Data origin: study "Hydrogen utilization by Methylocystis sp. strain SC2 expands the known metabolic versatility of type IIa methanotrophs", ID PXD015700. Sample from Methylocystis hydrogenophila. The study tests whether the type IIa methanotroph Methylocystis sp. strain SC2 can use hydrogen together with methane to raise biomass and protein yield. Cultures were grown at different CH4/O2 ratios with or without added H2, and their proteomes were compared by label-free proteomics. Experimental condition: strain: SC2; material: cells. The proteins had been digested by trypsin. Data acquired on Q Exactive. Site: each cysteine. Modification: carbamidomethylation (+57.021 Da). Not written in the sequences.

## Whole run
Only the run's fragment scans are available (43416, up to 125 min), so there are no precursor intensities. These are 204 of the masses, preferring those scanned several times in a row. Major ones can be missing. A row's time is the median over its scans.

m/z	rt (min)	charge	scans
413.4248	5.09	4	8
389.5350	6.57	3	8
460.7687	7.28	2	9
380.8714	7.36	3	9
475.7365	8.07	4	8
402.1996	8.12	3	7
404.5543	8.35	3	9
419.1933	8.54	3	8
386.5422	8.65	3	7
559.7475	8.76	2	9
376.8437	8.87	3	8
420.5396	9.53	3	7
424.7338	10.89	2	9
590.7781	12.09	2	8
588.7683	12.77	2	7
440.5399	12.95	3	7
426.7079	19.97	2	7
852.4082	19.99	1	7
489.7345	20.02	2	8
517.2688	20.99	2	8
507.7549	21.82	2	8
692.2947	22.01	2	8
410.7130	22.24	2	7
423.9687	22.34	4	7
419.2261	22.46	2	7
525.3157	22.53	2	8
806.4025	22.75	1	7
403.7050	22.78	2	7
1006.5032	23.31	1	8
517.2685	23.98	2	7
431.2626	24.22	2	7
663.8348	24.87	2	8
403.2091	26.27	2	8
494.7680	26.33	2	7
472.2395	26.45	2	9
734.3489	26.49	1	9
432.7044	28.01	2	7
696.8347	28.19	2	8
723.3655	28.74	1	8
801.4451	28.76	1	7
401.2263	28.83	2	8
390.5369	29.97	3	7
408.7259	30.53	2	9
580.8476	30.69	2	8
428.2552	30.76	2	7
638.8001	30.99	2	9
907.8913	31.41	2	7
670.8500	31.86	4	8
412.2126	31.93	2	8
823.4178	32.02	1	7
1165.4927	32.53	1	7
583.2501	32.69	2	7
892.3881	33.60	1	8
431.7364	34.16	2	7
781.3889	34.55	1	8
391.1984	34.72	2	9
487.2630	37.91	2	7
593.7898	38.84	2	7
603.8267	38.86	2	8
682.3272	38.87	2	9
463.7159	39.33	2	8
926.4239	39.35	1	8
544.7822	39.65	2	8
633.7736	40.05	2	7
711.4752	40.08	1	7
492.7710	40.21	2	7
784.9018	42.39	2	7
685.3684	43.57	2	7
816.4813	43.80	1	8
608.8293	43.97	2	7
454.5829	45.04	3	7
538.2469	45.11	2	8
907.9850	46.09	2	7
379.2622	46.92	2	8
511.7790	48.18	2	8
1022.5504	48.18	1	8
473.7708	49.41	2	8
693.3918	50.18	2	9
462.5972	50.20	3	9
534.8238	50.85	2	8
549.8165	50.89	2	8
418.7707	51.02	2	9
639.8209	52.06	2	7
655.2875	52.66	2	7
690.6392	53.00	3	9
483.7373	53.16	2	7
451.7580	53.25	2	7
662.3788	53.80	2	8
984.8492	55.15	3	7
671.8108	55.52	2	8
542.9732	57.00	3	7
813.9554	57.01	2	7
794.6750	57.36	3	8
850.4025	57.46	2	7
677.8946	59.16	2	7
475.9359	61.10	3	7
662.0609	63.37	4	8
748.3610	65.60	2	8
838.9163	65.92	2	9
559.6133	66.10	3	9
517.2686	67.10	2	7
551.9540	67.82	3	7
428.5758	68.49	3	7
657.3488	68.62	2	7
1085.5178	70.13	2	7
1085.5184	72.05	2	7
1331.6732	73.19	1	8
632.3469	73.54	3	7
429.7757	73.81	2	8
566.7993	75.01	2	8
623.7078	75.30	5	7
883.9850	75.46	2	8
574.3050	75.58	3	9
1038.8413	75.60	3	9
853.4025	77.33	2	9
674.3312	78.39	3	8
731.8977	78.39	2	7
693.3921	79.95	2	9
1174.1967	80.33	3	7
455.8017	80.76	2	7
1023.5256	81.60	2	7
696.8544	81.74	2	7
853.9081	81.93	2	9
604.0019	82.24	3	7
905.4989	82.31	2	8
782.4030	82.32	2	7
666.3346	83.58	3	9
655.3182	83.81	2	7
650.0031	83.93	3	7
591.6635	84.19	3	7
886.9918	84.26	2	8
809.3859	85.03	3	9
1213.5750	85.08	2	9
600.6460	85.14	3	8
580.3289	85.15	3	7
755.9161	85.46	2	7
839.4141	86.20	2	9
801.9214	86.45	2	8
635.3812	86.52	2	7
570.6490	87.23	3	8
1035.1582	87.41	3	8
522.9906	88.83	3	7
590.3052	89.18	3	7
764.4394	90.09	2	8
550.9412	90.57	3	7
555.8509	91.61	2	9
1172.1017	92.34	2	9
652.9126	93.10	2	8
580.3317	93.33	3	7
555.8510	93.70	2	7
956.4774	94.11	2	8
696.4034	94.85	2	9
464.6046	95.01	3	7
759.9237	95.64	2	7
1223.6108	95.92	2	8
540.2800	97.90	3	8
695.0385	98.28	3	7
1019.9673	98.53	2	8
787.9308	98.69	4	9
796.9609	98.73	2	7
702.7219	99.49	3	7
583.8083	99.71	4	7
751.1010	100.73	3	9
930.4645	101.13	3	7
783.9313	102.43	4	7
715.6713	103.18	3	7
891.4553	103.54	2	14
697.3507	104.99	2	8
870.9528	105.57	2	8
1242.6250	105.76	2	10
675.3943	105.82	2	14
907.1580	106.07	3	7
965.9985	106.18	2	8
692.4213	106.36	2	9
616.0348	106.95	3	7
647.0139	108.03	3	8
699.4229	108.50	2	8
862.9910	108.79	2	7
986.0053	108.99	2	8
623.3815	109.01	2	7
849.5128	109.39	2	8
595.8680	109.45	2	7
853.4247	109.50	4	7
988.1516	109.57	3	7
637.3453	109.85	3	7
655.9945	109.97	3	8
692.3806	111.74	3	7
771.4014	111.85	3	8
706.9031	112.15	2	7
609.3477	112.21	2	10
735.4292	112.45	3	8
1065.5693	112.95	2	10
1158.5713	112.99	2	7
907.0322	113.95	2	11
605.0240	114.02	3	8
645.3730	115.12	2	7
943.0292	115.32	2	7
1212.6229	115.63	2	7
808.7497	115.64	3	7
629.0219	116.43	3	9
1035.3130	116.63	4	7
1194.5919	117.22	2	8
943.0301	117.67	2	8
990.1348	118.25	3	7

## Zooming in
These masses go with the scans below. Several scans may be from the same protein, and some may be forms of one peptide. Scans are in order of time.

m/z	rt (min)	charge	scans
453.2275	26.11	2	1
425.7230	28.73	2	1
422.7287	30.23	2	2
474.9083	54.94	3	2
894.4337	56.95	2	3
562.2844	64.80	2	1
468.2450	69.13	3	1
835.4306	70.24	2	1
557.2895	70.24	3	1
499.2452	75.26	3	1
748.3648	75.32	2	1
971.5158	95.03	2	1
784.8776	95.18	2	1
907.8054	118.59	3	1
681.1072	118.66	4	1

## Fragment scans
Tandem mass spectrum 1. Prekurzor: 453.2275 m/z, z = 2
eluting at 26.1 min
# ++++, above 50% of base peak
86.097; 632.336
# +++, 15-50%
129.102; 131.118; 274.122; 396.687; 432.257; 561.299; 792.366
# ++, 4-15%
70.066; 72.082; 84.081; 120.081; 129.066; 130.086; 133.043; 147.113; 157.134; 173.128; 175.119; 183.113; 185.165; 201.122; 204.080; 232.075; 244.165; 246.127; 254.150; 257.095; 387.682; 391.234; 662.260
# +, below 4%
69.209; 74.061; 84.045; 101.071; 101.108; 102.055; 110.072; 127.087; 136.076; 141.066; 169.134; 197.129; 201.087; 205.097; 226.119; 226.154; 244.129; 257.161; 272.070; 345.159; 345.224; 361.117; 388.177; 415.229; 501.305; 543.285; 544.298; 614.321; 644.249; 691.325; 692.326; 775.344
Identified fragments: 175.119 y1 +R, 345.224 y3 +GL, 432.257 y4 +S, 561.299 y5 +E, 632.336 y6 +A, 792.366 y7 +C, 396.687 y7(2+), 274.122 b2 +LC, 345.159 b3 +A, 415.229 y4-NH3, 543.285 y5-H2O, 614.321 y6-H2O, 775.344 y7-NH3, 387.682 y7-H2O(2+), 388.177 y7-NH3(2+), 246.127 a2, 201.087 internal AE, 204.080 internal CA-CO, 232.075 internal CA, 361.117 internal CAE, 84.045 imm(E-H2O), 86.097 imm(L/I), 102.055 imm(E), 133.043 imm(C(cam))
Best hit: LCAESGLR (99%)

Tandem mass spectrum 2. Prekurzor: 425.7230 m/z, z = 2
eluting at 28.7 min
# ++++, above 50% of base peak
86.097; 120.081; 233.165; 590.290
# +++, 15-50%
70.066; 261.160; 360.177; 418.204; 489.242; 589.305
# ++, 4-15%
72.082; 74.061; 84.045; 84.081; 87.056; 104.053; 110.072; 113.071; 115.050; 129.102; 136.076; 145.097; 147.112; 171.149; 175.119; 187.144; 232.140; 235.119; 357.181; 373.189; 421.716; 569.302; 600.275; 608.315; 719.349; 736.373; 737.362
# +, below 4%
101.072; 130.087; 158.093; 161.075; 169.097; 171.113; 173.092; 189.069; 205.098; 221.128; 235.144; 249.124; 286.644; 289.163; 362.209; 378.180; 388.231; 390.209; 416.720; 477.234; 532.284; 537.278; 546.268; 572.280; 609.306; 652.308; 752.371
Identified fragments: 175.119 y1 +R, 232.140 y2 +G, 418.204 y4 +GE, 489.242 y5 +A, 590.290 y6 +T, 737.362 y7 +F, 261.160 b2 +IF, 362.209 b3 +T, 158.093 y1-NH3, 572.280 y6-H2O, 286.644 y6-H2O(2+), 719.349 y7-H2O, 360.177 y7-H2O(2+), 233.165 a2, 416.720 precursor-H2O(2+), 145.097 internal TA-CO, 173.092 internal TA, 221.128 internal FT-CO, 249.124 internal FT, 74.061 imm(T), 84.045 imm(E-H2O), 86.097 imm(L/I), 120.081 imm(F)
Best hit: IFTAGEGR (99%)

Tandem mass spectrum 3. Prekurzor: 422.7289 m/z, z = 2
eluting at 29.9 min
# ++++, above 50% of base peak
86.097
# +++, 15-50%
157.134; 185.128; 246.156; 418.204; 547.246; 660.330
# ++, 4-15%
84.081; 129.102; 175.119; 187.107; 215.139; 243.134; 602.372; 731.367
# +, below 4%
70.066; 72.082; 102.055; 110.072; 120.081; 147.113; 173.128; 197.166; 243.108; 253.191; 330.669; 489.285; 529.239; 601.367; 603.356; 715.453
Identified fragments: 175.119 y1 +R, 246.156 y2 +A, 418.204 y4 +GD, 547.246 y5 +E, 660.330 y6 +L, 330.669 y6(2+), 731.367 y7 +A, 185.128 b2 +LA, 529.239 y5-H2O, 157.134 a2, 215.139 internal LE-CO, 243.134 internal LE, 86.097 imm(L/I), 102.055 imm(E)
Best hit: LALEGDAR (99%)

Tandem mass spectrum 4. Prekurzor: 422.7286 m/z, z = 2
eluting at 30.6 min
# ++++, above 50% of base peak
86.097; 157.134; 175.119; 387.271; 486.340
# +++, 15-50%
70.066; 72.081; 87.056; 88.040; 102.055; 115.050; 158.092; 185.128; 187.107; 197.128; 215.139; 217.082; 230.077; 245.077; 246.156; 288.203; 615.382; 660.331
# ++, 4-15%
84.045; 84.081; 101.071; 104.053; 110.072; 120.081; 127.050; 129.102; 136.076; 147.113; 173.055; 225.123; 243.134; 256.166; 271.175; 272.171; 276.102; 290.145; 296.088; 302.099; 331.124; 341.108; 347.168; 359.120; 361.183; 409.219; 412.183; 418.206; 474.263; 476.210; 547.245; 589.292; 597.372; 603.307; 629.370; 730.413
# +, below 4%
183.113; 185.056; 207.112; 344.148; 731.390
The same precursor as scan 3. Shared peaks include that scan's b2, y1, y2, y4, y5 and y6.
Identified fragments: 175.119 y1 +R, 246.156 y2 +A, 361.183 y3 +D, 418.206 y4 +G, 547.245 y5 +E, 660.331 y6 +L, 185.128 b2 +LA, 158.092 y1-NH3, 157.134 a2, 302.099 internal EGD, 84.045 imm(E-H2O), 86.097 imm(L/I), 88.040 imm(D), 102.055 imm(E)
Best hit: LALEGDAR (98%)

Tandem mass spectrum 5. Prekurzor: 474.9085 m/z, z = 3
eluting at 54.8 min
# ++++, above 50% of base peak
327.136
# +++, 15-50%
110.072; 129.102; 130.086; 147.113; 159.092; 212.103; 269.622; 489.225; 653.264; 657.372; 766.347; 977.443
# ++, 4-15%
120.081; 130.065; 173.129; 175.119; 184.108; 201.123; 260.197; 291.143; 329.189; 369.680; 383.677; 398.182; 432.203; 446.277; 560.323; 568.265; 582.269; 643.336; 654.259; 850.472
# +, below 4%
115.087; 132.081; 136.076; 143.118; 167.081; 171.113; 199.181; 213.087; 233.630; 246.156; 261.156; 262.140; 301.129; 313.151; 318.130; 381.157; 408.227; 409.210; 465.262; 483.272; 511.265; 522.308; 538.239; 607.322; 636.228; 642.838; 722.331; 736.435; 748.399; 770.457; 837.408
Identified fragments: 147.113 y1 +K, 260.197 y2 +L, 446.277 y3 +W, 560.323 y4 +N, 657.372 y5 +P, 329.189 y5(2+), 770.457 y6 +L, 643.336 y10(2+), 538.239 b4, 269.622 b4(2+), 653.264 b5 +D, 327.136 b5(2+), 766.347 b6 +L, 383.677 b6(2+), 432.203 b7(2+) +P, 977.443 b8 +N, 489.225 b8(2+), 582.269 b9(2+) +W, 129.102 y1-H2O, 130.086 y1-NH3, 318.130 b5-H2O(2+), 184.108 internal PN-CO, 212.103 internal PN, 301.129 internal NW, 398.182 internal PNW, 511.265 internal LPNW, 110.072 imm(H), 159.092 imm(W)
Best hit: HREDDLPNWLK (99%)

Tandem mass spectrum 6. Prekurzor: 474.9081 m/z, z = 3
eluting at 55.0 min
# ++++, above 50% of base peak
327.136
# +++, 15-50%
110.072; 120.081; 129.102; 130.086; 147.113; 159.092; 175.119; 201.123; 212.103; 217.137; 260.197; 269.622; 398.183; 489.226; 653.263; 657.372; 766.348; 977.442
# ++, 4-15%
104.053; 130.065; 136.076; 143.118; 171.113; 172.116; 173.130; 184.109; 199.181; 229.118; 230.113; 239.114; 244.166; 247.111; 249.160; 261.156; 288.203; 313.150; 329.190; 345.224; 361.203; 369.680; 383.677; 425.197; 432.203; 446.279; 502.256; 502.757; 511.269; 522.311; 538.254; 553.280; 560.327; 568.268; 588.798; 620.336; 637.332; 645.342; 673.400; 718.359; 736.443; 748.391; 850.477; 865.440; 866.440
Same precursor as scan 5 and at about the same time. Recurring here: scan 5's b7(2+), b8, b8(2+), y1, y2, y3, y5 and y5(2+).
Identified fragments: 147.113 y1 +K, 260.197 y2 +L, 446.279 y3 +W, 657.372 y5 +PN, 329.190 y5(2+), 269.622 b4(2+), 653.263 b5 +D, 327.136 b5(2+), 766.348 b6 +L, 383.677 b6(2+), 432.203 b7(2+) +P, 977.442 b8 +N, 489.226 b8(2+), 129.102 y1-H2O, 130.086 y1-NH3, 184.109 internal PN-CO, 201.123 internal DL-CO, 212.103 internal PN, 229.118 internal DL, 398.183 internal PNW, 511.269 internal LPNW, 110.072 imm(H), 159.092 imm(W)
Best hit: HREDDLPNWLK (99%)

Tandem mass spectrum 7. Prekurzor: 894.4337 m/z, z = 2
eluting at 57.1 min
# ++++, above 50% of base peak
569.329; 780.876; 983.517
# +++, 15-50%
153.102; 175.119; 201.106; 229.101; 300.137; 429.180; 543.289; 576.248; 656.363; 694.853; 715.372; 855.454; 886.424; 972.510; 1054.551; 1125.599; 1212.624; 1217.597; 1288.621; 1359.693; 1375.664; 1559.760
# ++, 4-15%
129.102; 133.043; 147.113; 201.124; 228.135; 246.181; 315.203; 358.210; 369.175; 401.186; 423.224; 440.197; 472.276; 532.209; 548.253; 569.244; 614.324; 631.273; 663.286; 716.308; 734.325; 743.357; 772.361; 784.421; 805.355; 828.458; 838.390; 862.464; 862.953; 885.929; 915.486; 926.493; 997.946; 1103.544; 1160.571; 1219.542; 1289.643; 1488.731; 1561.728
Identified fragments: 175.119 y1 +R, 543.289 y5, 614.324 y6 +A, 715.372 y7 +T, 828.458 y8 +I, 1103.544 y11 +M[Oxidation]GA, 1160.571 y12 +G, 1217.597 y13 +G, 1288.621 y14 +A, 1375.664 y15 +S, 780.876 y17(2+) +NA, 228.135 b2 +LN, 772.361 y17-NH3(2+), 885.929 precursor-NH3(2+), 369.175 internal PVGD, 886.424 precursor-NH3(2+) isotope
Best hit: LNNASAGGM[Oxidation]GAITAPVGDR (95%)
Likely interfering peptide: PMAEFSAAGAAQSPPEVK [z=2] - 147.113 y1, 229.101 b2, 246.181 y2, 300.137 b3, 429.180 b4, 472.276 y4, 569.329 y5, 576.248 b5, 656.363 y6, 663.286 b6, 784.421 y7, 805.355 b8, 855.454 y8, 926.493 y9, 983.517 y10, 1054.551 y11, 1212.624 y13, 1219.542 b13, 1359.693 y14, 1488.731 y15

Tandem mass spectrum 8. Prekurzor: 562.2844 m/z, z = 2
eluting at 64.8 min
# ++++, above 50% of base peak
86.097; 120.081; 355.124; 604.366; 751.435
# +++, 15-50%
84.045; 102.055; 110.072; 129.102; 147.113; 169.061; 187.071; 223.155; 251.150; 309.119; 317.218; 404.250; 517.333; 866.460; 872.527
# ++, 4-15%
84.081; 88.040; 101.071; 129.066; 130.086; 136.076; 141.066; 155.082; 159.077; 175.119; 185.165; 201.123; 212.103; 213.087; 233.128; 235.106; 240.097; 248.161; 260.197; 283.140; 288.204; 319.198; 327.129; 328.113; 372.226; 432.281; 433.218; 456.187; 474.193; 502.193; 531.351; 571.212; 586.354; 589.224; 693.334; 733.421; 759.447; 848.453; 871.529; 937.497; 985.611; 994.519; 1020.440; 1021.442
Identified fragments: 147.113 y1 +K, 260.197 y2 +L, 317.218 y3 +G, 404.250 y4 +S, 517.333 y5 +L, 604.366 y6 +S, 751.435 y7 +F, 866.460 y8 +D, 937.497 y9 +A, 994.519 y10 +G, 187.071 b2 +EG, 129.102 y1-H2O, 130.086 y1-NH3, 586.354 y6-H2O, 733.421 y7-H2O, 848.453 y8-H2O, 169.061 b2-H2O, 240.097 b3-H2O, 355.124 b4-H2O, 502.193 b5-H2O, 589.224 b6-H2O, 102.055 a1, 159.077 a2, 101.071 internal GA-CO, 129.066 internal GA, 201.123 internal SL, 235.106 internal FS, 84.045 imm(E-H2O), 84.081 imm(K-NH3), 86.097 imm(L/I), 88.040 imm(D), 120.081 imm(F)
Best hit: EGADFSLSGLK (99%)

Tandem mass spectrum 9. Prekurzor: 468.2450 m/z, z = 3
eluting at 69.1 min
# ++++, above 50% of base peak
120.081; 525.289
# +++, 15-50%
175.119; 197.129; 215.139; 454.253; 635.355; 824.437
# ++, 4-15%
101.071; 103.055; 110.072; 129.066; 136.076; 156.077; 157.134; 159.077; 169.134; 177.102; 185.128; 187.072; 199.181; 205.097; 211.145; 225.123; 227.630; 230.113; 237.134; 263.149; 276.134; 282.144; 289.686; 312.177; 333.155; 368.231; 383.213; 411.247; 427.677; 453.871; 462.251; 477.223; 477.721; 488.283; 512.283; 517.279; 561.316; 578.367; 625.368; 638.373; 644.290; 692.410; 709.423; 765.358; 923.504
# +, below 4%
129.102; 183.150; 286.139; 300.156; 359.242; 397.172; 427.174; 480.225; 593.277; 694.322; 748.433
Identified fragments: 175.119 y1 +R, 312.177 y2 +H, 383.213 y3 +A, 454.253 y4 +A, 227.630 y4(2+), 525.289 y5 +A, 263.149 y5(2+), 638.373 y6 +I, 824.437 y8 +DA, 923.504 y9 +V, 205.097 b2 +FG, 480.225 b4 +FQ, 694.322 b6 +VD, 765.358 b7 +A, 517.279 y10-H2O(2+), 177.102 a2, 157.134 internal AI-CO, 159.077 internal DA-CO, 185.128 internal AI, 187.072 internal DA, 276.134 internal FQ, 286.139 internal VDA, 300.156 internal DAI, 333.155 internal GFQ, 101.071 imm(Q), 110.072 imm(H), 120.081 imm(F)
Best hit: FGFQVDAIAAAHR (99%)

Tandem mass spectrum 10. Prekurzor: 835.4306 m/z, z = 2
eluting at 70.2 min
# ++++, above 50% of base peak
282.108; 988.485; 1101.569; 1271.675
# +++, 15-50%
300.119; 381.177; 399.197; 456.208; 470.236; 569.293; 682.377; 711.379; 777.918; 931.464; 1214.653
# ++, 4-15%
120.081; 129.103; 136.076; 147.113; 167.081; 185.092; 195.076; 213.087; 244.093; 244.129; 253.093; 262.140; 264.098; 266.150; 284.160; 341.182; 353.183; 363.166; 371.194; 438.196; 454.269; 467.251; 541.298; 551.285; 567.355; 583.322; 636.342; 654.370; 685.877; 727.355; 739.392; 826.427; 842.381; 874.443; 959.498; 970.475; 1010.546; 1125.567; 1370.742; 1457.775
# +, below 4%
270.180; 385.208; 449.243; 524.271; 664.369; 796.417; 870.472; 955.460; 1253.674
Identified fragments: 147.113 y1 +K, 262.140 y2 +D, 399.197 y3 +H, 470.236 y4 +A, 583.322 y5 +I, 711.379 y7 +GA, 874.443 y8 +Y, 931.464 y9 +G, 988.485 y10 +G, 1101.569 y11 +L, 551.285 y11(2+), 1214.653 y12 +L, 636.342 y13(2+) +G, 1370.742 y14 +V, 685.877 y14(2+), 1457.775 y15 +S, 777.918 y16(2+) +P, 213.087 b2 +DP, 300.119 b3 +S, 456.208 b5 +VG, 569.293 b6 +L, 682.377 b7 +L, 739.392 b8 +G, 796.417 b9 +G, 129.103 y1-H2O, 244.129 y2-H2O, 970.475 y10-H2O, 195.076 b2-H2O, 282.108 b3-H2O, 381.177 b4-H2O, 438.196 b5-H2O, 664.369 b7-H2O, 185.092 a2, 541.298 a6, 826.427 precursor-H2O(2+), 253.093 internal HD, 266.150 internal PSV-H2O, 270.180 internal VGL, 284.160 internal PSV, 341.182 internal PSVG, 454.269 internal PSVGL, 136.076 imm(Y)
Best hit: DPSVGLLGGYGAIAHDK (65%); alternatively DPSVGLIGGYGAIAHDK (35%)
These differ only by I and L, which have the same mass.

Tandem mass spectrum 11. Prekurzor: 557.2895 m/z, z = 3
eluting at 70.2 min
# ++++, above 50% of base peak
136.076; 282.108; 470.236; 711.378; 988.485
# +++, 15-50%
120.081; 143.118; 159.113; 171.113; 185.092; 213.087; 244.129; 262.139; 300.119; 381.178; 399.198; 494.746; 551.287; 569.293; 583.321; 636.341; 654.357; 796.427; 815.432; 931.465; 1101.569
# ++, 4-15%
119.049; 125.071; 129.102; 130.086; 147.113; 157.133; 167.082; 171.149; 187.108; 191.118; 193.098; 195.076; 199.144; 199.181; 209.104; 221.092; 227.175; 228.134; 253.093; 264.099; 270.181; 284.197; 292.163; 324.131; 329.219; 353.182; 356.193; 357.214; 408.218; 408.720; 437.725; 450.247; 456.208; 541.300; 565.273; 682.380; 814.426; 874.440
Identified fragments: 147.113 y1 +K, 262.139 y2 +D, 399.198 y3 +H, 470.236 y4 +A, 583.321 y5 +I, 292.163 y5(2+), 654.357 y6 +A, 711.378 y7 +G, 356.193 y7(2+), 874.440 y8 +Y, 437.725 y8(2+), 931.465 y9 +G, 988.485 y10 +G, 494.746 y10(2+), 1101.569 y11 +L, 551.287 y11(2+), 636.341 y13(2+) +GL, 213.087 b2 +DP, 300.119 b3 +S, 456.208 b5 +VG, 569.293 b6 +L, 682.380 b7 +L, 796.427 b9 +GG, 129.102 y1-H2O, 130.086 y1-NH3, 244.129 y2-H2O, 195.076 b2-H2O, 282.108 b3-H2O, 381.178 b4-H2O, 185.092 a2, 541.300 a6, 143.118 internal GL-CO, 159.113 internal SV-CO, 171.113 internal GL, 187.108 internal SV, 193.098 internal GY-CO, 199.181 internal LL-CO, 209.104 internal AH, 221.092 internal GY, 227.175 internal LL, 228.134 internal LGG, 253.093 internal HD, 270.181 internal VGL, 284.197 internal GLL, 324.131 internal AHD, 357.214 internal SVGL, 136.076 imm(Y)
Best hit: DPSVGLLGGYGAIAHDK (65%); alternatively DPSVGLIGGYGAIAHDK (35%)
These differ only by I and L, which have the same mass.

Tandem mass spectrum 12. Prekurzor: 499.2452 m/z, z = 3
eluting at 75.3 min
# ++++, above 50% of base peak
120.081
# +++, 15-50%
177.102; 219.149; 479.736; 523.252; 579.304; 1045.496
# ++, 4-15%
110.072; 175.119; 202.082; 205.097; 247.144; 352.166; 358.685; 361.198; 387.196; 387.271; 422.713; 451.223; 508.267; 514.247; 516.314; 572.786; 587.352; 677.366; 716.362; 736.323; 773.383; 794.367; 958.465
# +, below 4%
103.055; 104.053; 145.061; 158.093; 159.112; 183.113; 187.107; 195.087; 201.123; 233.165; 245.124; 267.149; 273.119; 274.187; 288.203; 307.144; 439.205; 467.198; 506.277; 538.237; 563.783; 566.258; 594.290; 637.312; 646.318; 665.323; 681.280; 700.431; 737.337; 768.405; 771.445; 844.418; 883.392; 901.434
Identified fragments: 175.119 y1 +R, 361.198 y2 +W, 508.267 y3 +F, 579.304 y4 +A, 716.362 y5 +H, 358.685 y5(2+), 773.383 y6 +G, 387.196 y6(2+), 844.418 y7 +A, 422.713 y7(2+), 451.223 y8(2+) +G, 958.465 y9 +G, 479.736 y9(2+), 1045.496 y10 +S, 523.252 y10(2+), 572.786 y11(2+) +V, 646.318 y12(2+) +F, 205.097 b2 +GF, 352.166 b3 +F, 158.093 y1-NH3, 514.247 y10-H2O(2+), 563.783 y11-H2O(2+), 637.312 y12-H2O(2+), 177.102 a2, 145.061 internal SG, 159.112 internal VS-CO, 187.107 internal VS, 195.087 internal GH, 202.082 internal SGG, 219.149 internal FV-CO, 247.144 internal FV, 273.119 internal SGGA, 110.072 imm(H), 120.081 imm(F)
Best hit: GFFVSGGAGHAFWR (99%)

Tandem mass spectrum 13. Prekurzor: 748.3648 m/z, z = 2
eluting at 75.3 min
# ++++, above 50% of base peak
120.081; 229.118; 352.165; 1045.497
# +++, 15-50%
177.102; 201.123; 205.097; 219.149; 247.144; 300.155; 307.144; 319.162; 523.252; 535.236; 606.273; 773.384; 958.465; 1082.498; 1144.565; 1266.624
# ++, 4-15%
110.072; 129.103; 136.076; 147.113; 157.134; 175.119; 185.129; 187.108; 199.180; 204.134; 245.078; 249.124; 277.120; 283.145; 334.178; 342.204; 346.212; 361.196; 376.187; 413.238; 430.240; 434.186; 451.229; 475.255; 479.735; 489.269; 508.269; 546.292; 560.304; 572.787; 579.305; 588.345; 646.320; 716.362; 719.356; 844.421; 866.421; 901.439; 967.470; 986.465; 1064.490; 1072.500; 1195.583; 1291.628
Same neutral mass as scan 12, in a different charge state and at about the same time. Recurring here: that scan's y6, y7, y9, y9(2+), y10, y10(2+), y11(2+) and y12(2+).
Identified fragments: 175.119 y1 +R, 361.196 y2 +W, 508.269 y3 +F, 579.305 y4 +A, 716.362 y5 +H, 773.384 y6 +G, 844.421 y7 +A, 901.439 y8 +G, 958.465 y9 +G, 479.735 y9(2+), 1045.497 y10 +S, 523.252 y10(2+), 1144.565 y11 +V, 572.787 y11(2+), 1291.628 y12 +F, 646.320 y12(2+), 205.097 b2 +GF, 352.165 b3 +F, 451.229 b4 +V, 177.102 a2, 187.108 internal VS, 219.149 internal FV-CO, 247.144 internal FV, 334.178 internal FVS, 110.072 imm(H), 120.081 imm(F)
Best hit: GFFVSGGAGHAFWR (99%)

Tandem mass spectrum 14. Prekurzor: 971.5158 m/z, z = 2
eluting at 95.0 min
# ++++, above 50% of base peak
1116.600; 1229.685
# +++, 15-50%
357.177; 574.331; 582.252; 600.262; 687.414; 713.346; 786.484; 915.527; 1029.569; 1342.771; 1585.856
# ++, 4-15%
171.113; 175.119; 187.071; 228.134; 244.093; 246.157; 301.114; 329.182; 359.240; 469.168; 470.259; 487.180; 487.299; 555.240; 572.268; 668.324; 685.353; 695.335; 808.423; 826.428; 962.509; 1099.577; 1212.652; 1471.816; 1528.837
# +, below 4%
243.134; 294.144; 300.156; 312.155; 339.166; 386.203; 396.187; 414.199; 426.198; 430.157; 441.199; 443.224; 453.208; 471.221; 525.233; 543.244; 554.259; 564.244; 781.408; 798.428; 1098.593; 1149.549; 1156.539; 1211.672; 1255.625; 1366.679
Identified fragments: 175.119 y1 +R, 246.157 y2 +A, 359.240 y3 +I, 487.299 y4 +Q, 574.331 y5 +S, 687.414 y6 +L, 786.484 y7 +V, 915.527 y8 +E, 1029.569 y9 +N, 1116.600 y10 +S, 1229.685 y11 +L, 1342.771 y12 +I, 1471.816 y13 +E, 1528.837 y14 +G, 1585.856 y15 +G, 171.113 b2 +LG, 228.134 b3 +G, 357.177 b4 +E, 414.199 b5 +G, 471.221 b6 +G, 600.262 b7 +E, 713.346 b8 +I, 826.428 b9 +L, 1156.539 b12 +SNE, 1255.625 b13 +V, 1098.593 y10-H2O, 1099.577 y10-NH3, 1211.672 y11-H2O, 1212.652 y11-NH3, 339.166 b4-H2O, 396.187 b5-H2O, 453.208 b6-H2O, 582.252 b7-H2O, 695.335 b8-H2O, 808.423 b9-H2O, 329.182 a4, 386.203 a5, 443.224 a6, 572.268 a7, 685.353 a8, 962.509 precursor-H2O(2+), 187.071 internal GE, 243.134 internal EI, 244.093 internal NE, 300.156 internal GEI, 301.114 internal GGEG
Best hit: LGGEGGEILSNEVLSQIAR (99%)

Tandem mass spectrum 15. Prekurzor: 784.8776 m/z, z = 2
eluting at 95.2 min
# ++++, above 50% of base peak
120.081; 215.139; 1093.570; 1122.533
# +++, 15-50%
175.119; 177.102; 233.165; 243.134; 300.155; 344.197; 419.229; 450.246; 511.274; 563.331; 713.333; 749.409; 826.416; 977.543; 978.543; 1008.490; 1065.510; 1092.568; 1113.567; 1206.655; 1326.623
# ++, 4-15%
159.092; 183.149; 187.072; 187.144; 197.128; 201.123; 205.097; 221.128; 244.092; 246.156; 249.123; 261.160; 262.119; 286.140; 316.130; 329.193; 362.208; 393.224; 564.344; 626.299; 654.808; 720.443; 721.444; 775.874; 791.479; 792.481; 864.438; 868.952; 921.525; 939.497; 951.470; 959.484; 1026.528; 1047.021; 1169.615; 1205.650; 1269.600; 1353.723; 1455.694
Identified fragments: none made
Best hit: no confident match

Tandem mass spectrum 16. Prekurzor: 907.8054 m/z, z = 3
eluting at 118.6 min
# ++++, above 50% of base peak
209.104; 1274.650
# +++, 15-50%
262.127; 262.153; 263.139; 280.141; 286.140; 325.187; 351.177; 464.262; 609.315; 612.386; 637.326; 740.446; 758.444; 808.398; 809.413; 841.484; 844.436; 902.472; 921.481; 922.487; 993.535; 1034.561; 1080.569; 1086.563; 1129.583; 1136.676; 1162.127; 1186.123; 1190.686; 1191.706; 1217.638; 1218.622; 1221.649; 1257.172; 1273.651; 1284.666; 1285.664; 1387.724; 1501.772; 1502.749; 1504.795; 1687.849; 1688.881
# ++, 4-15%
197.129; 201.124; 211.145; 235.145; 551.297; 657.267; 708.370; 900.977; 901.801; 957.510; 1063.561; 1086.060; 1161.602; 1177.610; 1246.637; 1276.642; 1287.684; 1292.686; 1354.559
Identified fragments: 262.153 y2 +SR, 708.370 y6, 809.413 y7 +T, 922.487 y8 +I, 993.535 y9 +A, 1080.569 y10 +S, 1217.638 y11 +H, 609.315 y11(2+), 1274.650 y12 +G, 1387.724 y13 +L, 1501.772 y14 +N, 1687.849 y15 +W, 844.436 y15(2+), 900.977 y16(2+) +I, 957.510 y17(2+) +L, 1086.060 y20(2+) +GEA, 1129.583 y21(2+) +S, 1186.123 y22(2+) +L, 1221.649 y23(2+) +A, 1257.172 y24(2+) +A, 1292.686 y25(2+) +A, 209.104 b2 +HA, 280.141 b3 +A, 351.177 b4 +A, 464.262 b5 +L, 551.297 b6 +S, 808.398 b9 +GEA, 921.481 b10 +L, 1034.561 b11 +I, 1504.795 b15, 1063.561 y10-NH3, 1177.610 y22-NH3(2+), 262.127 b3-H2O, 901.801 precursor-H2O(3+), 201.124 internal LS, 1086.563 y20(2+) isotope
Best hit: HAAALSGEALIWNLGHSAITGFIESR (99%)

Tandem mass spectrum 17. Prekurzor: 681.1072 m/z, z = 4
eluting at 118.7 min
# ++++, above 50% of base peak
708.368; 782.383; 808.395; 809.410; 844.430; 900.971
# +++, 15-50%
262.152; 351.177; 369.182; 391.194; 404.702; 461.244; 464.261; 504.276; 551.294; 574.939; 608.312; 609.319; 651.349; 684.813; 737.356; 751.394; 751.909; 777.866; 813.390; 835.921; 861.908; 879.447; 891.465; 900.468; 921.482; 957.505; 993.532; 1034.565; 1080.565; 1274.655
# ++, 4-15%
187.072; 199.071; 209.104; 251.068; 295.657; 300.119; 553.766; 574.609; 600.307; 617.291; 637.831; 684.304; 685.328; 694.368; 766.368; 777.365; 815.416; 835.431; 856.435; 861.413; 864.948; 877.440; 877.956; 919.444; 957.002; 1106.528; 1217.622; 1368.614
The same neutral mass as scan 16, at another charge and at about the same time. Shared peaks include scan 16's y9, y10, y11, y11(2+), y12, y15(2+), y16(2+) and y17(2+).
Identified fragments: 262.152 y2 +SR, 391.194 y3 +E, 504.276 y4 +I, 651.349 y5 +F, 708.368 y6 +G, 809.410 y7 +T, 993.532 y9 +AI, 1080.565 y10 +S, 1217.622 y11 +H, 609.319 y11(2+), 1274.655 y12 +G, 637.831 y12(2+), 694.368 y13(2+) +L, 751.394 y14(2+) +N, 844.430 y15(2+) +W, 900.971 y16(2+) +I, 957.505 y17(2+) +L, 209.104 b2 +HA, 351.177 b4 +AA, 464.261 b5 +L, 551.294 b6 +S, 608.312 b7 +G, 737.356 b8 +E, 369.182 b8(2+), 808.395 b9 +A, 404.702 b9(2+), 921.482 b10 +L, 461.244 b10(2+), 1034.565 b11 +I, 864.948 b17(2+), 900.468 b18(2+) +A, 957.002 b19(2+) +I, 600.307 y11-H2O(2+), 835.431 y15-H2O(2+), 835.921 y15-NH3(2+), 295.657 b7-H2O(2+), 856.435 b17-NH3(2+), 891.465 b18-H2O(2+), 187.072 internal GE
Best hit: HAAALSGEALIWNLGHSAITGFIESR (99%)

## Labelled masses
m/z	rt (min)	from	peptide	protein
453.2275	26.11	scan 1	LCAESGLR	tsaD
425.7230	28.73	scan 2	IFTAGEGR	a variant or close relative of tsaD
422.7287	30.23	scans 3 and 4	LALEGDAR	tsaD
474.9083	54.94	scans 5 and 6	HREDDLPNWLK	Outer membrane protein beta-barrel domain-containing protein (A0ABX6EI46)
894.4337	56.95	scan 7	LNNASAGGM[Oxidation]GAITAPVGDR	Outer membrane protein beta-barrel domain-containing protein (A0ABX6EI46)
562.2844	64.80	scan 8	EGADFSLSGLK	tsaD
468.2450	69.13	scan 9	FGFQVDAIAAAHR	Outer membrane protein beta-barrel domain-containing protein (A0ABX6EI46)
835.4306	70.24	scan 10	DPSVGLLGGYGAIAHDK (I or L uncertain)	Outer membrane protein beta-barrel domain-containing protein (A0ABX6EI46)
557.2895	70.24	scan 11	DPSVGLLGGYGAIAHDK (I or L uncertain)	Outer membrane protein beta-barrel domain-containing protein (A0ABX6EI46)
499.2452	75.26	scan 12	GFFVSGGAGHAFWR	Outer membrane protein beta-barrel domain-containing protein (A0ABX6EI46)
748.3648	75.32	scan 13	GFFVSGGAGHAFWR	Outer membrane protein beta-barrel domain-containing protein (A0ABX6EI46)
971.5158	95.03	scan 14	LGGEGGEILSNEVLSQIAR	tsaD
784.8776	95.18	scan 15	unknown	-
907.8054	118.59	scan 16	HAAALSGEALIWNLGHSAITGFIESR	Outer membrane protein beta-barrel domain-containing protein (A0ABX6EI46)
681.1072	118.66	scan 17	HAAALSGEALIWNLGHSAITGFIESR	Outer membrane protein beta-barrel domain-containing protein (A0ABX6EI46)

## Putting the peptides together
- Scans 1, 2, 3, 4, 8 and 14: 5 peptides of tRNA N6-adenosine threonylcarbamoyltransferase (tsaD, A0ABX6EF73, Methylocystis rosea) or of its close relatives.
- Scans 5, 6, 7, 9, 10, 11, 12, 13, 16 and 17: 6 peptides of Outer membrane protein beta-barrel domain-containing protein (F7D13_10685, A0ABX6EI46, Methylocystis rosea). These scans cover residues 64-126, 210-235 and 263-273 of its 298 residues.